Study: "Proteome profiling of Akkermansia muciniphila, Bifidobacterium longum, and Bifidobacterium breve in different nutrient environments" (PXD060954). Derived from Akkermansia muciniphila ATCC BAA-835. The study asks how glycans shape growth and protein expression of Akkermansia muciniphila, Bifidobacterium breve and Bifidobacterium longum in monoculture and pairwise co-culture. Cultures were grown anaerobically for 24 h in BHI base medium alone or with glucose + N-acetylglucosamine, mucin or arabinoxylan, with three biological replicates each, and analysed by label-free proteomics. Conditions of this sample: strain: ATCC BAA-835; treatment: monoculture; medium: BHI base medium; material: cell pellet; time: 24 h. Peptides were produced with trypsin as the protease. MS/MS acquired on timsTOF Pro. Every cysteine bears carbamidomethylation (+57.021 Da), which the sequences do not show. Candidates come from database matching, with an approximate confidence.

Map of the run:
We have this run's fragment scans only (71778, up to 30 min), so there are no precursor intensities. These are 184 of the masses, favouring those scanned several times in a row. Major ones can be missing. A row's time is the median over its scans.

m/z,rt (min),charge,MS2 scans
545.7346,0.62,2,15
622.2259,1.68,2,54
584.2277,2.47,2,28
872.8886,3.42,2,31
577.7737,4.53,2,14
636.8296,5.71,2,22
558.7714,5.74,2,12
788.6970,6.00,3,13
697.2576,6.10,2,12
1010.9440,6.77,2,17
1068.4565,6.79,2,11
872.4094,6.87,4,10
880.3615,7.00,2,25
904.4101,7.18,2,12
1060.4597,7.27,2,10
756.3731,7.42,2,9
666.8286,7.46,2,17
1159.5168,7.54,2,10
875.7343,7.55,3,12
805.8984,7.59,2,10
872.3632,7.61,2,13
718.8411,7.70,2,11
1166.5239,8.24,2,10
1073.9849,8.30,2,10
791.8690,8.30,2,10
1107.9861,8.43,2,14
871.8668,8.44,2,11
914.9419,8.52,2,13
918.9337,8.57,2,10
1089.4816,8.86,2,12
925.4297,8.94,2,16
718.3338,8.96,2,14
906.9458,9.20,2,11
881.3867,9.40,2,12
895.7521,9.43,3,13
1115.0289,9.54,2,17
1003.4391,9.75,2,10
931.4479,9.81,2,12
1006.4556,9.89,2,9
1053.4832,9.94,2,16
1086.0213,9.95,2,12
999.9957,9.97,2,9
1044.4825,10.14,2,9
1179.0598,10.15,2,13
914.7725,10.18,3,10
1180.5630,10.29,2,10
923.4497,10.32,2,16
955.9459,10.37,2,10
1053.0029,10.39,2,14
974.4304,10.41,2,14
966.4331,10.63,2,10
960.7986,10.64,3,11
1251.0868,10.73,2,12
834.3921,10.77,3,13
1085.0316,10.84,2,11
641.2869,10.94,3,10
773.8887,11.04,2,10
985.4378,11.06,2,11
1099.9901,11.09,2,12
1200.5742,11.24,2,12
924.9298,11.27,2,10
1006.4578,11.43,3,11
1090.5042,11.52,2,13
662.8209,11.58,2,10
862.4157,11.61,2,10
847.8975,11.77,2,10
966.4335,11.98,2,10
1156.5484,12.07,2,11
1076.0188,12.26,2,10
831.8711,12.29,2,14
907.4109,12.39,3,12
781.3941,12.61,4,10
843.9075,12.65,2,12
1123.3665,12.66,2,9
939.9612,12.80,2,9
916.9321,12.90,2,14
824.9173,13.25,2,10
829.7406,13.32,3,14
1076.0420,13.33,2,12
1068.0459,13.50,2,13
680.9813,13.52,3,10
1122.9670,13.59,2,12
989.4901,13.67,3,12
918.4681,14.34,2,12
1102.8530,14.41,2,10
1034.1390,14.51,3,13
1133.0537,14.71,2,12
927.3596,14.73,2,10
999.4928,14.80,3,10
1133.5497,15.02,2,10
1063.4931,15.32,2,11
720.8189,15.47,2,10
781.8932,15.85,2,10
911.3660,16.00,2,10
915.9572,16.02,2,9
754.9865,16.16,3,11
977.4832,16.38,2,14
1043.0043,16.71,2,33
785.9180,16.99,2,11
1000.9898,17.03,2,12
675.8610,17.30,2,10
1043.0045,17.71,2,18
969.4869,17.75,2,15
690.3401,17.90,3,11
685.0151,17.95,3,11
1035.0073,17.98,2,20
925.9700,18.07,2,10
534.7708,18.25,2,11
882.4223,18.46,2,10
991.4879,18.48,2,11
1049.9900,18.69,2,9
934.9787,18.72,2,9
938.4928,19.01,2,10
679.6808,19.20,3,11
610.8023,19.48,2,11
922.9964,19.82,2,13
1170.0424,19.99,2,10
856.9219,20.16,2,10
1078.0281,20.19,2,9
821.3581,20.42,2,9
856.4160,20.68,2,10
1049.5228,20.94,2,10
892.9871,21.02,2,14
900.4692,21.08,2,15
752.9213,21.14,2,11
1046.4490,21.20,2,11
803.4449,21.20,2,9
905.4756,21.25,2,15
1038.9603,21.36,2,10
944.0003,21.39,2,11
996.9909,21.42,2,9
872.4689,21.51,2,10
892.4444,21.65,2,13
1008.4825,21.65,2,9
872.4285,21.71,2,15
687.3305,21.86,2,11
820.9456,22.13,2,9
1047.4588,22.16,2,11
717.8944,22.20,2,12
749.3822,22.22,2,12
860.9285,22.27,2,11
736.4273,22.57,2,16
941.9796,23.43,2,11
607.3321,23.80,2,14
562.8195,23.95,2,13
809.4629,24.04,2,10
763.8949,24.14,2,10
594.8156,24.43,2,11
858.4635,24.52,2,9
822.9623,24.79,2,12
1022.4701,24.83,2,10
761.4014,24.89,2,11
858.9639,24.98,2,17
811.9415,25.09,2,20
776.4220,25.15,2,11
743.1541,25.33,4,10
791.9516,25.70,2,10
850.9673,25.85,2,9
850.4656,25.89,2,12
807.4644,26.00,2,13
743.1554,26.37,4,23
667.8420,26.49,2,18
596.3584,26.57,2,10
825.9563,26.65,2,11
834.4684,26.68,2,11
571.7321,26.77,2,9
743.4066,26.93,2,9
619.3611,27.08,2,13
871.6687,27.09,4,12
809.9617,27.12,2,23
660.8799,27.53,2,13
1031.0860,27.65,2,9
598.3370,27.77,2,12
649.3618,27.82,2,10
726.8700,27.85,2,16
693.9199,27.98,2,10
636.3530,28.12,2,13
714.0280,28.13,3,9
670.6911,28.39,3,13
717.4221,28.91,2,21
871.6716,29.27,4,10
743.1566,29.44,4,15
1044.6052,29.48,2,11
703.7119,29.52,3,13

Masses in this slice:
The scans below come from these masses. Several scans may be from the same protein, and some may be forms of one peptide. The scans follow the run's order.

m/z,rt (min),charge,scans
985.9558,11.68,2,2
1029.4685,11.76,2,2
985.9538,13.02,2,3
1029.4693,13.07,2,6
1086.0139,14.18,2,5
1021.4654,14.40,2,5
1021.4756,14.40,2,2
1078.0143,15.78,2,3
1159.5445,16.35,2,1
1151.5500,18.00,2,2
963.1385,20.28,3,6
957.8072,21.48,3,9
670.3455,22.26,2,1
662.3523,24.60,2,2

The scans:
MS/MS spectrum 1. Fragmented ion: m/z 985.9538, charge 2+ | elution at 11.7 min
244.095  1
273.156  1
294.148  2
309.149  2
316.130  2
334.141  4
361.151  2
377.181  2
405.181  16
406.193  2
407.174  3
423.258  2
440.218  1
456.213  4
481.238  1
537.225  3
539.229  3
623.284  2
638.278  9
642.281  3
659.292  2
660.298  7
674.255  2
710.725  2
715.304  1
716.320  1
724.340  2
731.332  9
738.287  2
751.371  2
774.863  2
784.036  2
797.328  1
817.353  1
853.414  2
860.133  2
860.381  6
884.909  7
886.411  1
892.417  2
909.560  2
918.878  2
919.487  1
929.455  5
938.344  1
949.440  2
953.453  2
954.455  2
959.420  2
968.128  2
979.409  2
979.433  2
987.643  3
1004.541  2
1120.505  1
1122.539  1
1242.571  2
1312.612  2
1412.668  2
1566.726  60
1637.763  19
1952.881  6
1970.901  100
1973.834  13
Ranked matches: {"TTMAPGTAEGTTTITQDM[Oxidation]K": "99%"}
Protein: Outer membrane autotransporter barrel domain protein (Amuc_0687, B2UPY9)
Explained peaks: 294.148 [y(2)], 316.130 [b(3)-H2O], 334.141 [b(3)], 377.181 [a(4)], 405.181 [b(4)], 537.225 [y(4)], 638.278 [y(5)], 642.281 [b(7)-H2O], 660.298 [b(7)], 731.332 [b(8)], 751.371 [y(6)], 774.863 [y(15)-H2O²⁺], 860.381 [b(9)], 884.909 [y(17)²⁺], 953.453 [y(8)], 954.455 [y(8) M+1], 1412.668 [y(13)], 1566.726 [y(15)], 1637.763 [y(16)], 1970.901 [prec]

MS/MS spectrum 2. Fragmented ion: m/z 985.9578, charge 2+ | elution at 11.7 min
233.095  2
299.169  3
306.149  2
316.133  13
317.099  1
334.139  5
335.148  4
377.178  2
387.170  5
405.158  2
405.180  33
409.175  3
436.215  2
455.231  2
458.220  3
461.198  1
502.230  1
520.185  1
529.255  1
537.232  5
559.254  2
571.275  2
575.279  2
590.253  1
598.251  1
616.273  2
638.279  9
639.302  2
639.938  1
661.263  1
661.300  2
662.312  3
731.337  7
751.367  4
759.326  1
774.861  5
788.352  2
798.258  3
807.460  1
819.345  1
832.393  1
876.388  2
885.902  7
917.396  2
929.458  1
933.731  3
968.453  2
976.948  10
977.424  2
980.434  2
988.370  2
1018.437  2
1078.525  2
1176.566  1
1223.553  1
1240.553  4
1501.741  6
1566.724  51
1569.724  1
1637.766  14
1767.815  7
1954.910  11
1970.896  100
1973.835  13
The same precursor as scan 1 and at about the same time. Shared peaks include scan 1's b(3), b(4), b(8), y(4), y(5), y(6), y(15) and y(16).
Ranked matches: {"TTMAPGTAEGTTTITQDM[Oxidation]K": "98%"}
Protein: Outer membrane autotransporter barrel domain protein (Amuc_0687, B2UPY9)
Explained peaks: 233.095 [internal-TM], 306.149 [a(3)], 316.133 [b(3)-H2O], 334.139 [b(3)], 387.170 [b(4)-H2O], 405.180 [b(4)], 409.175 [y(3)], 458.220 [internal-ITQD], 502.230 [b(5)], 537.232 [y(4)], 559.254 [b(6)], 638.279 [y(5)], 731.337 [b(8)], 751.367 [y(6)], 774.861 [y(15)-H2O²⁺], 876.388 [y(17)-NH3²⁺], 917.396 [b(10)], 976.948 [prec-H2O²⁺], 977.424 [prec-NH3²⁺], 1018.437 [b(11)], 1176.566 [y(11)-CH4SO], 1223.553 [y(11)-NH3], 1240.553 [y(11)], 1566.724 [y(15)], 1637.766 [y(16)], 1970.896 [prec]

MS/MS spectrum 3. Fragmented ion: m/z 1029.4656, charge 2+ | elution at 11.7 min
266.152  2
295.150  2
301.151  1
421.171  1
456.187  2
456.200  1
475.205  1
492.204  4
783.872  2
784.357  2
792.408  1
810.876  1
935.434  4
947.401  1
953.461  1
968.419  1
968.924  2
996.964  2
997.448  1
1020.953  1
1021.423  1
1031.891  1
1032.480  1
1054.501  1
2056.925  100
Compared with scan 1, this peptide measures about 87.02 Da heavier. The peaks in common include scan 1's y(8). Shifted by that mass: scan 1's b(3) to 421.171 (b(4) here), b(4) to 492.204 (b(5) here), b(9) to 947.401 (b(10) here).
Ranked matches: {"STTMAPGTAEGTTTITQDM[Oxidation]K": "90%"}
Protein: Outer membrane autotransporter barrel domain protein (Amuc_0687, B2UPY9)
Explained peaks: 421.171 [b(4)], 492.204 [b(5)], 783.872 [y(15)²⁺], 810.876 [y(16)-NH3²⁺], 935.434 [y(18)²⁺], 947.401 [b(10)], 953.461 [y(8)], 1020.953 [prec-NH3²⁺], 1054.501 [y(9)]

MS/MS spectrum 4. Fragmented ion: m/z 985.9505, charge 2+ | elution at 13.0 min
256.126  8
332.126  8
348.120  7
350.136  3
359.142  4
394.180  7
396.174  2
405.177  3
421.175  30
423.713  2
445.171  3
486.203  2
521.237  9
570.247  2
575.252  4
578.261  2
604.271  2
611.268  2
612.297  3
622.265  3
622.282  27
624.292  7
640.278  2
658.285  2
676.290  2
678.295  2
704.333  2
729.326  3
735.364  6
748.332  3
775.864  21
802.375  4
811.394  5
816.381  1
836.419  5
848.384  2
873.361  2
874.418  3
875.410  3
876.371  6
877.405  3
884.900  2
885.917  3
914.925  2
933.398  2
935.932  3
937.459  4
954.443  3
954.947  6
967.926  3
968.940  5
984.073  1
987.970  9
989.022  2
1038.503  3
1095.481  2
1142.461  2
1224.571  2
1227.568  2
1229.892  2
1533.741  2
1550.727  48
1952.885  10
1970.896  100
Ranked matches: {"TTM[Oxidation]APGTAEGTTTITQDMK": "99%"}
Protein: Outer membrane autotransporter barrel domain protein (Amuc_0687, B2UPY9)
Explained peaks: 256.126 [internal-PGT], 332.126 [b(3)-H2O], 350.136 [b(3)], 421.175 [b(4)], 521.237 [y(4)], 575.252 [b(6)], 604.271 [y(5)-H2O], 612.297 [b(7)-CH4SO], 622.282 [y(5)], 658.285 [b(7)-H2O], 676.290 [b(7)], 729.326 [b(8)-H2O], 735.364 [y(6)], 775.864 [y(15)²⁺], 802.375 [y(16)-H2O²⁺], 811.394 [y(16)²⁺], 836.419 [y(7)], 876.371 [b(9)], 884.900 [y(17)²⁺], 933.398 [b(10)], 937.459 [y(8)], 1038.503 [y(9)], 1224.571 [y(11)], 1550.727 [y(15)], 1970.896 [prec]

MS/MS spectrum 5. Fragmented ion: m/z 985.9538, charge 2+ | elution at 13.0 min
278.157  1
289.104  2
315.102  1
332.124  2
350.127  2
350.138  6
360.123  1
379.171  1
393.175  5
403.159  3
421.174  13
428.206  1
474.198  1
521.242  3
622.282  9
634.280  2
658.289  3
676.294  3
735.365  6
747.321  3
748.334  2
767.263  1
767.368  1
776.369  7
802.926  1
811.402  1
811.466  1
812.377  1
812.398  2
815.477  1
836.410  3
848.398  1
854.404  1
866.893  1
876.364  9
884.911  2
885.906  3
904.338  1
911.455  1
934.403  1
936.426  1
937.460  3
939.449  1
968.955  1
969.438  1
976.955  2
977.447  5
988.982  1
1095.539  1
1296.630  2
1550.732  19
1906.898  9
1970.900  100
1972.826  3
Same precursor as scan 4 and at about the same time. Shared peaks include scan 4's y(4), y(5), y(6), y(7), y(8), y(15), y(16)²⁺ and y(17)²⁺.
Ranked matches: {"TTM[Oxidation]APGTAEGTTTITQDMK": "99%"}
Protein: Outer membrane autotransporter barrel domain protein (Amuc_0687, B2UPY9)
Explained peaks: 278.157 [y(2)], 332.124 [b(3)-H2O], 350.138 [b(3)], 393.175 [y(3)], 403.159 [b(4)-H2O], 421.174 [b(4)], 521.242 [y(4)], 622.282 [y(5)], 658.289 [b(7)-H2O], 676.294 [b(7)], 735.365 [y(6)], 747.321 [b(8)], 767.368 [y(15)-NH3²⁺], 811.402 [y(16)²⁺], 812.377 [b(9)-CH4SO], 836.410 [y(7)], 876.364 [b(9)], 884.911 [y(17)²⁺], 937.460 [y(8)], 976.955 [prec-H2O²⁺], 977.447 [prec-NH3²⁺], 1095.539 [y(10)], 1550.732 [y(15)], 1970.900 [prec]

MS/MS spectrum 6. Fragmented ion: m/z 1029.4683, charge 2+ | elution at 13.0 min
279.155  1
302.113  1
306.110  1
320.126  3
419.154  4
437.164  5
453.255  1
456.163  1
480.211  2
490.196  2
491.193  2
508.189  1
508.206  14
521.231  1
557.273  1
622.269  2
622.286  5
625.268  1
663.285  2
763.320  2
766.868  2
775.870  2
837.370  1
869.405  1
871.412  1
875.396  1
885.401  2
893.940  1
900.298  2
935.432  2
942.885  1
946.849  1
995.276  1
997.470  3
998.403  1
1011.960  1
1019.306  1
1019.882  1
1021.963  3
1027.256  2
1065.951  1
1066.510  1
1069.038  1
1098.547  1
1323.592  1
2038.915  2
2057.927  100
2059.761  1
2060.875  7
Against scan 5, this peptide measures about 87.03 Da heavier. Shared peaks include that scan's y(4) and y(5). Moved by the same mass: scan 5's b(3) to 437.164 (b(4) here), b(4) to 508.206 (b(5) here), b(7) to 763.320 (b(8) here).
Ranked matches: {"STTM[Oxidation]APGTAEGTTTITQDMK": "90%"}
Protein: Outer membrane autotransporter barrel domain protein (Amuc_0687, B2UPY9)
Explained peaks: 419.154 [b(4)-H2O], 437.164 [b(4)], 480.211 [a(5)], 490.196 [b(5)-H2O], 508.206 [b(5)], 521.231 [y(4)], 622.286 [y(5)], 763.320 [b(8)], 766.868 [y(15)-H2O²⁺], 775.870 [y(15)²⁺], 935.432 [y(18)²⁺], 997.470 [prec-CH4SO²⁺], 1323.592 [b(14)], 2057.927 [prec]

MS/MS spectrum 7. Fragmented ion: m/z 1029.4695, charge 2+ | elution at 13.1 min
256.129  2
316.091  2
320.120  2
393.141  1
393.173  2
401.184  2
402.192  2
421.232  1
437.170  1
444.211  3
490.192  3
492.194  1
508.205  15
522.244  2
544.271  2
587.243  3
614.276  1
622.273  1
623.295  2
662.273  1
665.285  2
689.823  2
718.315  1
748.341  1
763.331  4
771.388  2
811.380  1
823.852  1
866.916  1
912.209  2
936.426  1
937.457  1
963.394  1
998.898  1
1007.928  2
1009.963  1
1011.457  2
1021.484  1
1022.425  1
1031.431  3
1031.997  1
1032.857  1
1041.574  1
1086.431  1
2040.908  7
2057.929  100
Same precursor as scan 6 and at about the same time. Recurring here: scan 6's b(4), b(5), b(8) and y(5).
Ranked matches: {"STTM[Oxidation]APGTAEGTTTITQDMK": "90%"}
Protein: Outer membrane autotransporter barrel domain protein (Amuc_0687, B2UPY9)
Explained peaks: 393.173 [y(3)], 437.170 [b(4)], 490.192 [b(5)-H2O], 508.205 [b(5)], 587.243 [b(6)-H2O], 622.273 [y(5)], 662.273 [b(7)], 689.823 [y(13)-H2O²⁺], 763.331 [b(8)], 811.380 [y(16)²⁺], 937.457 [y(8)], 963.394 [b(10)], 1021.484 [y(9)-NH3]

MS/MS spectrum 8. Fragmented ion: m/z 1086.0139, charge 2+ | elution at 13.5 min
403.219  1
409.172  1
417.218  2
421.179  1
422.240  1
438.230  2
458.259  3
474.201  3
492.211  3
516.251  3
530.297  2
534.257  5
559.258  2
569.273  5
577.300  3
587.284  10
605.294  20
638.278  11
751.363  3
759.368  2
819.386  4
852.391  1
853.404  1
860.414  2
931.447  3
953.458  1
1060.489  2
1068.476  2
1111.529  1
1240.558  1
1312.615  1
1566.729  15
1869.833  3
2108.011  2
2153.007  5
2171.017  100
Against scan 3, this peptide measures about 113.10 Da heavier. Recurring here: scan 3's y(8). Shifted by that mass: scan 3's b(4) to 534.257 (b(5) here), b(5) to 605.294 (b(6) here), b(10) to 1060.489 (b(11) here).
Ranked matches: {"LSTTMAPGTAEGTTTITQDM[Oxidation]K": "99%"}
Protein: Outer membrane autotransporter barrel domain protein (Amuc_0687, B2UPY9)
Explained peaks: 403.219 [b(4)], 409.172 [y(3)], 516.251 [b(5)-H2O], 534.257 [b(5)], 577.300 [a(6)], 587.284 [b(6)-H2O], 605.294 [b(6)], 638.278 [y(5)], 751.363 [y(6)], 759.368 [b(8)], 819.386 [y(16)²⁺], 860.414 [b(9)], 931.447 [b(10)], 953.458 [y(8)], 1060.489 [b(11)], 1111.529 [y(10)], 1240.558 [y(11)], 1566.729 [y(15)], 1869.833 [y(18)], 2171.017 [prec]

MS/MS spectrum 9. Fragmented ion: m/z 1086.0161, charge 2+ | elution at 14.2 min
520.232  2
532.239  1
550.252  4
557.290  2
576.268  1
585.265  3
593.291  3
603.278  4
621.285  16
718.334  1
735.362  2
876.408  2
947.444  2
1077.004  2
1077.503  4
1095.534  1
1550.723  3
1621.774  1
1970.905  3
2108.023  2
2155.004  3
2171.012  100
Compared with scan 7, the neutral mass is about 113.09 Da heavier. Moved by the same mass: scan 7's b(4) to 550.252 (b(5) here), b(5) to 621.285 (b(6) here), b(8) to 876.408 (b(9) here), y(5) to 735.362 (y(6) here).
Ranked matches: {"LSTTM[Oxidation]APGTAEGTTTITQDMK": "90%"}
Protein: Outer membrane autotransporter barrel domain protein (Amuc_0687, B2UPY9)
Explained peaks: 532.239 [b(5)-H2O], 550.252 [b(5)], 557.290 [b(6)-CH4SO], 593.291 [a(6)], 603.278 [b(6)-H2O], 621.285 [b(6)], 718.334 [b(7)], 735.362 [y(6)], 876.408 [b(9)], 947.444 [b(10)], 1077.004 [prec-H2O²⁺], 1077.503 [prec-NH3²⁺], 1095.534 [y(10)], 1550.723 [y(15)], 1621.774 [y(16)], 1970.905 [y(19)], 2171.012 [prec]

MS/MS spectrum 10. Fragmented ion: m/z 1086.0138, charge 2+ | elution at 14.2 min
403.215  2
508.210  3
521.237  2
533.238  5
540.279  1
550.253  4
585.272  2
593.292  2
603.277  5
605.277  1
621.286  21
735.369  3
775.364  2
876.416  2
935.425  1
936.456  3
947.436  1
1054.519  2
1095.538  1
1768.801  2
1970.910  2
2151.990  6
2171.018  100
The same precursor as scan 9 and at about the same time. Recurring here: scan 9's b(5), b(6), b(9), b(10), y(6), y(10) and y(19).
Ranked matches: {"LSTTM[Oxidation]APGTAEGTTTITQDMK": "99%"}
Protein: Outer membrane autotransporter barrel domain protein (Amuc_0687, B2UPY9)
Explained peaks: 403.215 [b(4)], 521.237 [y(4)], 550.253 [b(5)], 593.292 [a(6)], 603.277 [b(6)-H2O], 621.286 [b(6)], 735.369 [y(6)], 775.364 [b(8)], 876.416 [b(9)], 935.425 [y(18)²⁺], 947.436 [b(10)], 1095.538 [y(10)], 1768.801 [y(17)], 1970.910 [y(19)], 2171.018 [prec]

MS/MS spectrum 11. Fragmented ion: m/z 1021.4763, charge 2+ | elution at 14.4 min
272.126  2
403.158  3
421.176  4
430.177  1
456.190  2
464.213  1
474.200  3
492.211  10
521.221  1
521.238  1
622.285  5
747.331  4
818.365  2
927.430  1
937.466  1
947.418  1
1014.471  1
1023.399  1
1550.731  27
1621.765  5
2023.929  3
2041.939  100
Against scan 3, the neutral mass is about 15.98 Da lighter. Recurring here: scan 3's b(4), b(5) and b(10). Moved by the same mass, divided by the ion's charge: that scan's y(8) to 937.466, y(18)²⁺ to 927.430.
Ranked matches: {"STTMAPGTAEGTTTITQDMK": "90%"}
Protein: Outer membrane autotransporter barrel domain protein (Amuc_0687, B2UPY9)
Explained peaks: 272.126 [b(3)-H2O], 403.158 [b(4)-H2O], 421.176 [b(4)], 464.213 [a(5)], 474.200 [b(5)-H2O], 492.211 [b(5)], 521.238 [y(4)], 622.285 [y(5)], 747.331 [b(8)], 818.365 [b(9)], 927.430 [y(18)²⁺], 937.466 [y(8)], 947.418 [b(10)], 1550.731 [y(15)], 1621.765 [y(16)], 2041.939 [prec]

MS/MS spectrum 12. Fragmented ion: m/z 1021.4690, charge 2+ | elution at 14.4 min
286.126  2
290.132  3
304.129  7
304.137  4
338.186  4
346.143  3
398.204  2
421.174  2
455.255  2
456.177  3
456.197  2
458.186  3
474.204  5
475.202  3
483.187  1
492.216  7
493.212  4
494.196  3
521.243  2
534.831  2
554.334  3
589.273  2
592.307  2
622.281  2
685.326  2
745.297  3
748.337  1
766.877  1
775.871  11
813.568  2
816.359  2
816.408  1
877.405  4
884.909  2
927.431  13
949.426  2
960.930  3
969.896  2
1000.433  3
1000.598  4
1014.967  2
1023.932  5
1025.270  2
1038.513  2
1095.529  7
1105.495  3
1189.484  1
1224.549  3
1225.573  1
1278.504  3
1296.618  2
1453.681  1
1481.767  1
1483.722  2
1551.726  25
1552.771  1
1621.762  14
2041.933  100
Same precursor as scan 11 and at about the same time. Recurring here: that scan's b(4), b(5), y(4), y(5), y(16) and y(18)²⁺.
Ranked matches: {"STTMAPGTAEGTTTITQDMK": "99%"}
Protein: Outer membrane autotransporter barrel domain protein (Amuc_0687, B2UPY9)
Explained peaks: 290.132 [b(3)], 421.174 [b(4)], 474.204 [b(5)-H2O], 492.216 [b(5)], 521.243 [y(4)], 589.273 [b(6)], 622.281 [y(5)], 766.877 [y(15)-H2O²⁺], 775.871 [y(15)²⁺], 927.431 [y(18)²⁺], 1038.513 [y(9)], 1095.529 [y(10)], 1105.495 [b(12)], 1453.681 [y(14)], 1621.762 [y(16)], 2041.933 [prec]

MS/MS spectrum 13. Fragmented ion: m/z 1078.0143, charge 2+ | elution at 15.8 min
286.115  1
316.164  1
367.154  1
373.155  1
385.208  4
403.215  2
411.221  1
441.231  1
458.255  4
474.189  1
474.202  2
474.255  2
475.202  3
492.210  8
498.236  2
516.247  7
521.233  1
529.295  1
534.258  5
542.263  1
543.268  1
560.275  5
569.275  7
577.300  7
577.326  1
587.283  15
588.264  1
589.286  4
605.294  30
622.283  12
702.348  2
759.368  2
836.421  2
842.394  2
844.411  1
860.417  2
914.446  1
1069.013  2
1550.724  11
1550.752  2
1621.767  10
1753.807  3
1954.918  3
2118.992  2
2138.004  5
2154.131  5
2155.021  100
Against scan 10, the neutral mass is about 16.00 Da lighter. Shared peaks include that scan's b(4) and y(4). Shifted by that mass: that scan's b(5) to 534.258, b(6) to 605.294, b(8) to 759.368, b(9) to 860.417, y(19) to 1954.918.
Ranked matches: {"LSTTMAPGTAEGTTTITQDMK": "99%"}
Protein: Outer membrane autotransporter barrel domain protein (Amuc_0687, B2UPY9)
Explained peaks: 385.208 [b(4)-H2O], 403.215 [b(4)], 516.247 [b(5)-H2O], 521.233 [y(4)], 534.258 [b(5)], 577.300 [a(6)], 587.283 [b(6)-H2O], 605.294 [b(6)], 622.283 [y(5)], 702.348 [b(7)], 759.368 [b(8)], 836.421 [y(7)], 842.394 [b(9)-H2O], 860.417 [b(9)], 1069.013 [prec-H2O²⁺], 1550.724 [y(15)], 1621.767 [y(16)], 1954.918 [y(19)], 2155.021 [prec]

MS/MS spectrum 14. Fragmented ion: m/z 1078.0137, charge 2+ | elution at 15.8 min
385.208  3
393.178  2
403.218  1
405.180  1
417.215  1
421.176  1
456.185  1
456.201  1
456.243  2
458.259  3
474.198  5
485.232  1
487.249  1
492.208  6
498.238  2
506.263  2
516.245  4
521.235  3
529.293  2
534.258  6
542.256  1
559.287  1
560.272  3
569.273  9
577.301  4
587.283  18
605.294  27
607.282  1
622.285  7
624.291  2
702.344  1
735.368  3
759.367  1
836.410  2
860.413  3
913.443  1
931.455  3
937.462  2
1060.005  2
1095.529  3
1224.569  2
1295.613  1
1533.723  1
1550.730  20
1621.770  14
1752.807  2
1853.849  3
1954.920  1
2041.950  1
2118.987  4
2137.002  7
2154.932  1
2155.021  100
Same precursor as scan 13 and at about the same time. The peaks in common include that scan's b(8), b(9), y(4), y(5), y(7), y(15), y(16) and y(19).
Ranked matches: {"LSTTMAPGTAEGTTTITQDMK": "99%"}
Protein: Outer membrane autotransporter barrel domain protein (Amuc_0687, B2UPY9)
Explained peaks: 385.208 [b(4)-H2O], 393.178 [y(3)], 403.218 [b(4)], 405.180 [internal-TTMA], 421.176 [internal-STTM], 506.263 [a(5)], 516.245 [b(5)-H2O], 521.235 [y(4)], 534.258 [b(5)], 577.301 [a(6)], 587.283 [b(6)-H2O], 605.294 [b(6)], 622.285 [y(5)], 702.344 [b(7)], 735.368 [y(6)], 759.367 [b(8)], 836.410 [y(7)], 860.413 [b(9)], 913.443 [b(10)-H2O], 931.455 [b(10)], 937.462 [y(8)], 1095.529 [y(10)], 1224.569 [y(11)], 1295.613 [y(12)], 1533.723 [b(16)], 1550.730 [y(15)], 1621.770 [y(16)], 1752.807 [y(17)], 1853.849 [y(18)], 1954.920 [y(19)], 2041.950 [y(20)], 2155.021 [prec]

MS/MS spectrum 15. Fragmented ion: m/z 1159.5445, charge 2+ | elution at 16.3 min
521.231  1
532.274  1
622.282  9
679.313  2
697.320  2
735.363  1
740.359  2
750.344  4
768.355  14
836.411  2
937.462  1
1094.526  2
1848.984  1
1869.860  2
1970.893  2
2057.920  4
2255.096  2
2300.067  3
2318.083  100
Against scan 9, this peptide measures about 147.06 Da heavier. Shared peaks include that scan's y(6) and y(19). Shifted by that mass: scan 9's b(5) to 697.320 (b(6) here), b(6) to 768.355 (b(7) here).
Ranked matches: {"FLSTTM[Oxidation]APGTAEGTTTITQDMK": "99%"}
Protein: Outer membrane autotransporter barrel domain protein (Amuc_0687, B2UPY9)
Explained peaks: 521.231 [y(4)], 532.274 [b(5)-H2O], 622.282 [y(5)], 679.313 [b(6)-H2O], 697.320 [b(6)], 735.363 [y(6)], 740.359 [a(7)], 750.344 [b(7)-H2O], 768.355 [b(7)], 836.411 [y(7)], 937.462 [y(8)], 1094.526 [b(11)], 1869.860 [y(18)], 1970.893 [y(19)], 2057.920 [y(20)], 2318.083 [prec]

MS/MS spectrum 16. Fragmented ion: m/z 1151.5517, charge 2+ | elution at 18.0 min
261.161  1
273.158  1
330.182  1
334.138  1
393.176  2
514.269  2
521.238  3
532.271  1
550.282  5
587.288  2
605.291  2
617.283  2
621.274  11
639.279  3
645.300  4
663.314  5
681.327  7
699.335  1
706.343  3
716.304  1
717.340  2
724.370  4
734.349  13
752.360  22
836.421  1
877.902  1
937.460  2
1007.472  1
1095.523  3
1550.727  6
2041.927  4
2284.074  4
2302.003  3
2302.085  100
Against scan 15, this peptide measures about 15.99 Da lighter. The peaks in common include that scan's y(4), y(7) and y(8). Moved by the same mass: scan 15's b(6) to 681.327, b(7) to 752.360, y(20) to 2041.927.
Ranked matches: {"FLSTTMAPGTAEGTTTITQDMK": "90%"}
Protein: Outer membrane autotransporter barrel domain protein (Amuc_0687, B2UPY9)
Explained peaks: 261.161 [b(2)], 330.182 [b(3)-H2O], 393.176 [y(3)], 521.238 [y(4)], 532.271 [b(5)-H2O], 550.282 [b(5)], 663.314 [b(6)-H2O], 681.327 [b(6)], 724.370 [a(7)], 734.349 [b(7)-H2O], 752.360 [b(7)], 836.421 [y(7)], 937.460 [y(8)], 1007.472 [b(10)], 1095.523 [y(10)], 1550.727 [y(15)], 2041.927 [y(20)], 2302.085 [prec]

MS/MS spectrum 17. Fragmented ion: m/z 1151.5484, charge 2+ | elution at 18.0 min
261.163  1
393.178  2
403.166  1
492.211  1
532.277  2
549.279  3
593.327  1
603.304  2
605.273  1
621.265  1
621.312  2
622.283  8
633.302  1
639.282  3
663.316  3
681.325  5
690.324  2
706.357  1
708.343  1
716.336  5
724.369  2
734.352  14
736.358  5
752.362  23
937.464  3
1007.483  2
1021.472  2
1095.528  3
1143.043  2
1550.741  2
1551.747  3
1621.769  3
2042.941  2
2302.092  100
The same precursor as scan 16 and at about the same time. The peaks in common include that scan's b(6), b(7), b(10), y(3), y(8), y(10) and y(15).
Ranked matches: {"FLSTTMAPGTAEGTTTITQDMK": "90%"}
Protein: Outer membrane autotransporter barrel domain protein (Amuc_0687, B2UPY9)
Explained peaks: 393.178 [y(3)], 532.277 [b(5)-H2O], 622.283 [y(5)], 663.316 [b(6)-H2O], 681.325 [b(6)], 690.324 [y(13)-NH3²⁺], 724.369 [a(7)], 734.352 [b(7)-H2O], 752.362 [b(7)], 937.464 [y(8)], 1007.483 [b(10)], 1021.472 [y(20)²⁺], 1095.528 [y(10)], 1143.043 [prec-NH3²⁺], 1550.741 [y(15)], 1551.747 [y(15) M+1], 1621.769 [y(16)], 2302.092 [prec]

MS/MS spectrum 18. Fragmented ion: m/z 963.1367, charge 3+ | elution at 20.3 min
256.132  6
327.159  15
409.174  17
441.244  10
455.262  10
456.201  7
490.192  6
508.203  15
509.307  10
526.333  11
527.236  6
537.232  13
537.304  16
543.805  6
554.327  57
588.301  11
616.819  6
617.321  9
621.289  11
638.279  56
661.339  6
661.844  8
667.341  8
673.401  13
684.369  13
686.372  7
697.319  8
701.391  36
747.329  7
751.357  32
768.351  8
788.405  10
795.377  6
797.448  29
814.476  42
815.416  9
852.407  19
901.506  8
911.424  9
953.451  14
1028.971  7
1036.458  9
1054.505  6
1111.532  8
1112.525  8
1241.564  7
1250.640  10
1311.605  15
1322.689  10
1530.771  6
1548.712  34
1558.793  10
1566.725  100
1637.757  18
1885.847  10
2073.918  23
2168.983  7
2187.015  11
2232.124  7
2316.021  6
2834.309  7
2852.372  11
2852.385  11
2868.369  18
Relative to scan 8, this peptide measures about 716.38 Da heavier. The peaks in common include scan 8's y(3), y(5), y(6), y(8), y(10) and y(15). Shifted by that mass: that scan's b(5) to 1250.640 (b(11) here).
Ranked matches: {"LLNNVFLSTTM[Oxidation]APGTAEGTTTITQDM[Oxidation]K": "99%"}
Protein: Outer membrane autotransporter barrel domain protein (Amuc_0687, B2UPY9)
Explained peaks: 409.174 [y(3)], 441.244 [internal-LNNV], 455.262 [b(4)], 526.333 [a(5)], 537.232 [y(4)], 537.304 [b(5)-NH3], 554.327 [b(5)], 638.279 [y(5)], 673.401 [a(6)], 684.369 [b(6)-NH3], 701.391 [b(6)], 751.357 [y(6)], 797.448 [b(7)-NH3], 814.476 [b(7)], 852.407 [y(7)], 901.506 [b(8)], 953.451 [y(8)], 1054.505 [y(9)], 1111.532 [y(10)], 1250.640 [b(11)], 1311.605 [y(12)], 1548.712 [y(15)-H2O], 1558.793 [b(15)-H2O], 1566.725 [y(15)], 1637.757 [y(16)], 1885.847 [y(18)], 2073.918 [y(20)], 2168.983 [y(21)-H2O], 2187.015 [y(21)], 2232.124 [b(22)-H2O]

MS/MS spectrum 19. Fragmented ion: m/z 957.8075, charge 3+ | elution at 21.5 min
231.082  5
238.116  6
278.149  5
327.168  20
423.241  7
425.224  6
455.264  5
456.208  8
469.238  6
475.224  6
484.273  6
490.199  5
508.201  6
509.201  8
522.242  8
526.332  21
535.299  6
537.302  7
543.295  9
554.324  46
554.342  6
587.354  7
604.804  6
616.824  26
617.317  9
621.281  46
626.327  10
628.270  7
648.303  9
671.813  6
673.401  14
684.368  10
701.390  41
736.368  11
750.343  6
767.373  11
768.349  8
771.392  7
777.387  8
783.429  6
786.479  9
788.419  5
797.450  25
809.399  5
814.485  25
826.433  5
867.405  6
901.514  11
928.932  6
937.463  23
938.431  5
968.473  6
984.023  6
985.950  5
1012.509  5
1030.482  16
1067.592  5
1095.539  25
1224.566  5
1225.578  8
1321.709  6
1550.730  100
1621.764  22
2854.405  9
Compared with scan 18, the neutral mass is about 15.99 Da lighter. Recurring here: that scan's b(4), b(5), b(6), b(7) and b(8). Shifted by that mass: that scan's y(8) to 937.463, y(10) to 1095.539, y(15) to 1550.730, y(16) to 1621.764.
Ranked matches: {"LLNNVFLSTTM[Oxidation]APGTAEGTTTITQDMK": "90%"}
Protein: Outer membrane autotransporter barrel domain protein (Amuc_0687, B2UPY9)
Explained peaks: 278.149 [y(2)], 455.264 [b(4)], 456.208 [internal-PGTAE], 469.238 [y(8)²⁺], 475.224 [internal-NNVF], 526.332 [a(5)], 537.302 [b(5)-NH3], 554.324 [b(5)], 648.303 [y(12)²⁺], 673.401 [a(6)], 684.368 [b(6)-NH3], 701.390 [b(6)], 767.373 [y(15)-NH3²⁺], 786.479 [a(7)], 797.450 [b(7)-NH3], 814.485 [b(7)], 901.514 [b(8)], 937.463 [y(8)], 985.950 [y(19)²⁺], 1095.539 [y(10)], 1224.566 [y(11)], 1225.578 [y(11) M+1], 1550.730 [y(15)], 1621.764 [y(16)]

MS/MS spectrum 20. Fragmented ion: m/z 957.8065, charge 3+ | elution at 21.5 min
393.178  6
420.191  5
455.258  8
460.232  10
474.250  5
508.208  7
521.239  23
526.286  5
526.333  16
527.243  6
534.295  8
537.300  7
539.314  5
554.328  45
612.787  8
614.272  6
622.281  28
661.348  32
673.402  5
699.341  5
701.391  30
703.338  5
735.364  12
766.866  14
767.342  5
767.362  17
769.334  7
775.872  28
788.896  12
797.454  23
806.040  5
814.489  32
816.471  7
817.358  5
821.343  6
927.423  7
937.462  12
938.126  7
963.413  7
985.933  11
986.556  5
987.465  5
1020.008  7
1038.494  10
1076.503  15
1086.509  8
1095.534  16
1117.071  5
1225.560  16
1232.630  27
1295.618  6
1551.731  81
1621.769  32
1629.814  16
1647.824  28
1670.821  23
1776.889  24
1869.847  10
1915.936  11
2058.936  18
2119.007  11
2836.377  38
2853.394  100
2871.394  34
The same precursor as scan 19 and at about the same time. The peaks in common include scan 19's b(4), b(5), b(6), b(7), y(8), y(10) and y(16).
Ranked matches: {"LLNNVFLSTTM[Oxidation]APGTAEGTTTITQDMK": "99%"}
Protein: Outer membrane autotransporter barrel domain protein (Amuc_0687, B2UPY9)
Explained peaks: 393.178 [y(3)], 455.258 [b(4)], 460.232 [y(8)-H2O²⁺], 521.239 [y(4)], 526.333 [a(5)], 537.300 [b(5)-NH3], 554.328 [b(5)], 612.787 [y(11)²⁺], 622.281 [y(5)], 673.402 [a(6)], 701.391 [b(6)], 735.364 [y(6)], 766.866 [y(15)-H2O²⁺], 767.362 [y(15)-NH3²⁺], 775.872 [y(15)²⁺], 797.454 [b(7)-NH3], 814.489 [b(7)], 937.462 [y(8)], 1038.494 [y(9)], 1095.534 [y(10)], 1232.630 [b(11)-H2O], 1295.618 [y(12)], 1621.769 [y(16)], 1629.814 [b(16)-H2O], 1647.824 [b(16)], 1776.889 [b(17)], 1869.847 [y(18)], 2119.007 [b(21)-H2O], 2871.394 [prec]

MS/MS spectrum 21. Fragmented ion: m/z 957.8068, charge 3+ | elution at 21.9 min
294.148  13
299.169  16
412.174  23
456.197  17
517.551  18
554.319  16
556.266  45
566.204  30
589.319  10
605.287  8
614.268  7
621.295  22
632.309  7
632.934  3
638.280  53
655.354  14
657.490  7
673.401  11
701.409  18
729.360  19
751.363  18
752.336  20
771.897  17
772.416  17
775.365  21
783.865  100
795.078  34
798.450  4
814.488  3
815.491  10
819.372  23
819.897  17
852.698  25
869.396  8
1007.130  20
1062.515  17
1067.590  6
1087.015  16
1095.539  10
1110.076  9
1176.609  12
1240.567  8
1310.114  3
Relative to scan 18, the neutral mass is about 15.99 Da lighter. Recurring here: scan 18's b(7), y(5) and y(6).
Ranked matches: {"LLNNVFLSTTMAPGTAEGTTTITQDM[Oxidation]K": "90%"}
Protein: Outer membrane autotransporter barrel domain protein (Amuc_0687, B2UPY9)
Explained peaks: 294.148 [y(2)], 556.266 [y(10)²⁺], 638.280 [y(5)], 751.363 [y(6)], 783.865 [y(15)²⁺], 814.488 [b(7)], 1240.567 [y(11)]

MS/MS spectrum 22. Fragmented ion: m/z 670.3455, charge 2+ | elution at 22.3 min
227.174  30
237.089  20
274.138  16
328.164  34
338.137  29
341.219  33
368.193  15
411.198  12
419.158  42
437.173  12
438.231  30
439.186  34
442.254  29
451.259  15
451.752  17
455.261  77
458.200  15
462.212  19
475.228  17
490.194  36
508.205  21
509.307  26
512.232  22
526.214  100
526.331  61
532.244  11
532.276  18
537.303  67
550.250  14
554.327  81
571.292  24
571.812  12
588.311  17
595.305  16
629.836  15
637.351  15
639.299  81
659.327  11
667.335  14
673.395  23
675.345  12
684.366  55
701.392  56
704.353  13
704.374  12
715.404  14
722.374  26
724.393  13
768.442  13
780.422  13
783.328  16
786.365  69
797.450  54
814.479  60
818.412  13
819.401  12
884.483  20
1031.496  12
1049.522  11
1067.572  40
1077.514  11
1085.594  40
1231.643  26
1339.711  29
Compared with scan 20, the neutral mass is about 1531.72 Da lighter. The peaks in common include scan 20's b(4), b(5), b(6) and b(7).
Ranked matches: {"LLNNVFLSTTM[Oxidation]A": "99%"}
Protein: Outer membrane autotransporter barrel domain protein (Amuc_0687, B2UPY9)
Explained peaks: 227.174 [b(2)], 237.089 [y(2)], 274.138 [y(3)-CH4SO], 338.137 [y(3)], 341.219 [b(3)], 438.231 [b(4)-NH3], 439.186 [y(4)], 455.261 [b(4)], 475.228 [internal-NNVF], 508.205 [y(5)-H2O], 526.214 [y(5)], 526.331 [a(5)], 537.303 [b(5)-NH3], 554.327 [b(5)], 639.299 [y(6)], 684.366 [b(6)-NH3], 701.392 [b(6)], 786.365 [y(7)], 797.450 [b(7)-NH3], 814.479 [b(7)], 884.483 [b(8)-NH3], 1049.522 [y(10)-CH4SO], 1085.594 [b(10)-H2O]

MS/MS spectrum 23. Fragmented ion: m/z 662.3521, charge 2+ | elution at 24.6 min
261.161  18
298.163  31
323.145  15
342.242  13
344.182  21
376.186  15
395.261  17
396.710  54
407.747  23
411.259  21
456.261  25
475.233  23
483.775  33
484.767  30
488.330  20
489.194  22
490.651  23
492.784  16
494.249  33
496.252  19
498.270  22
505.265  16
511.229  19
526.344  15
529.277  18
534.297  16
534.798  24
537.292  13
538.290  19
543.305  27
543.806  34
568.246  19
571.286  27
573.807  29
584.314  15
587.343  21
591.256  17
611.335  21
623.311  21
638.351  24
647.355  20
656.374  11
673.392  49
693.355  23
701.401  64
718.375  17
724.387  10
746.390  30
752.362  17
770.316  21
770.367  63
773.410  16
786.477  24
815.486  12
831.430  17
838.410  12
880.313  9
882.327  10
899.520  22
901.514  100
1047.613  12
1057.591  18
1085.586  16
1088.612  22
Relative to scan 22, the neutral mass is about 15.99 Da lighter. Recurring here: scan 22's b(6). Shifted by that mass: scan 22's y(6) to 623.311, y(7) to 770.367.
Ranked matches: {"LLNNVFLSTTMA": "50%"}
Protein: Outer membrane autotransporter barrel domain protein (Amuc_0687, B2UPY9), if the peptide is right
Explained peaks: 537.292 [b(5)-NH3], 623.311 [y(6)], 701.401 [b(6)], 752.362 [y(7)-H2O], 770.367 [y(7)], 901.514 [b(8)], 1085.586 [b(10)-H2O]

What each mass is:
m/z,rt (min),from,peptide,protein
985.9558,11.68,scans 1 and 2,TTMAPGTAEGTTTITQDM[Oxidation]K,Outer membrane autotransporter barrel domain protein (B2UPY9)
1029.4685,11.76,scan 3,STTMAPGTAEGTTTITQDM[Oxidation]K,Outer membrane autotransporter barrel domain protein (B2UPY9)
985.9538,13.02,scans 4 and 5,TTM[Oxidation]APGTAEGTTTITQDMK,Outer membrane autotransporter barrel domain protein (B2UPY9)
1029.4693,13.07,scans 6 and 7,STTM[Oxidation]APGTAEGTTTITQDMK,Outer membrane autotransporter barrel domain protein (B2UPY9)
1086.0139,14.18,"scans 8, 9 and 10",LSTTM[Oxidation]APGTAEGTTTITQDMK,Outer membrane autotransporter barrel domain protein (B2UPY9)
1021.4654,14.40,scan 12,STTMAPGTAEGTTTITQDMK,Outer membrane autotransporter barrel domain protein (B2UPY9)
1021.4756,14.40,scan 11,STTMAPGTAEGTTTITQDMK,Outer membrane autotransporter barrel domain protein (B2UPY9)
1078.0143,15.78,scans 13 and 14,LSTTMAPGTAEGTTTITQDMK,Outer membrane autotransporter barrel domain protein (B2UPY9)
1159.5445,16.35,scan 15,FLSTTM[Oxidation]APGTAEGTTTITQDMK,Outer membrane autotransporter barrel domain protein (B2UPY9)
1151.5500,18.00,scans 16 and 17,FLSTTMAPGTAEGTTTITQDMK,Outer membrane autotransporter barrel domain protein (B2UPY9)
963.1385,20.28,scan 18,LLNNVFLSTTM[Oxidation]APGTAEGTTTITQDM[Oxidation]K,Outer membrane autotransporter barrel domain protein (B2UPY9)
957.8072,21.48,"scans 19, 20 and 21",LLNNVFLSTTM[Oxidation]APGTAEGTTTITQDMK,Outer membrane autotransporter barrel domain protein (B2UPY9)
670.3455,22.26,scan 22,LLNNVFLSTTM[Oxidation]A,Outer membrane autotransporter barrel domain protein (B2UPY9)
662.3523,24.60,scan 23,LLNNVFLSTTMA (uncertain),"Outer membrane autotransporter barrel domain protein (B2UPY9), if the peptide is right"

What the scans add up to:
- Scans 1, 2, 3, 4, 5, 6, 7, 8, 9, 10, 11, 12, 13, 14, 15, 16, 17, 18, 19, 20, 21 and 22: 6 peptides of Outer membrane autotransporter barrel domain protein (Amuc_0687, B2UPY9). These scans cover residues 631-657 of its 1044 residues. Scan 23 may belong here too.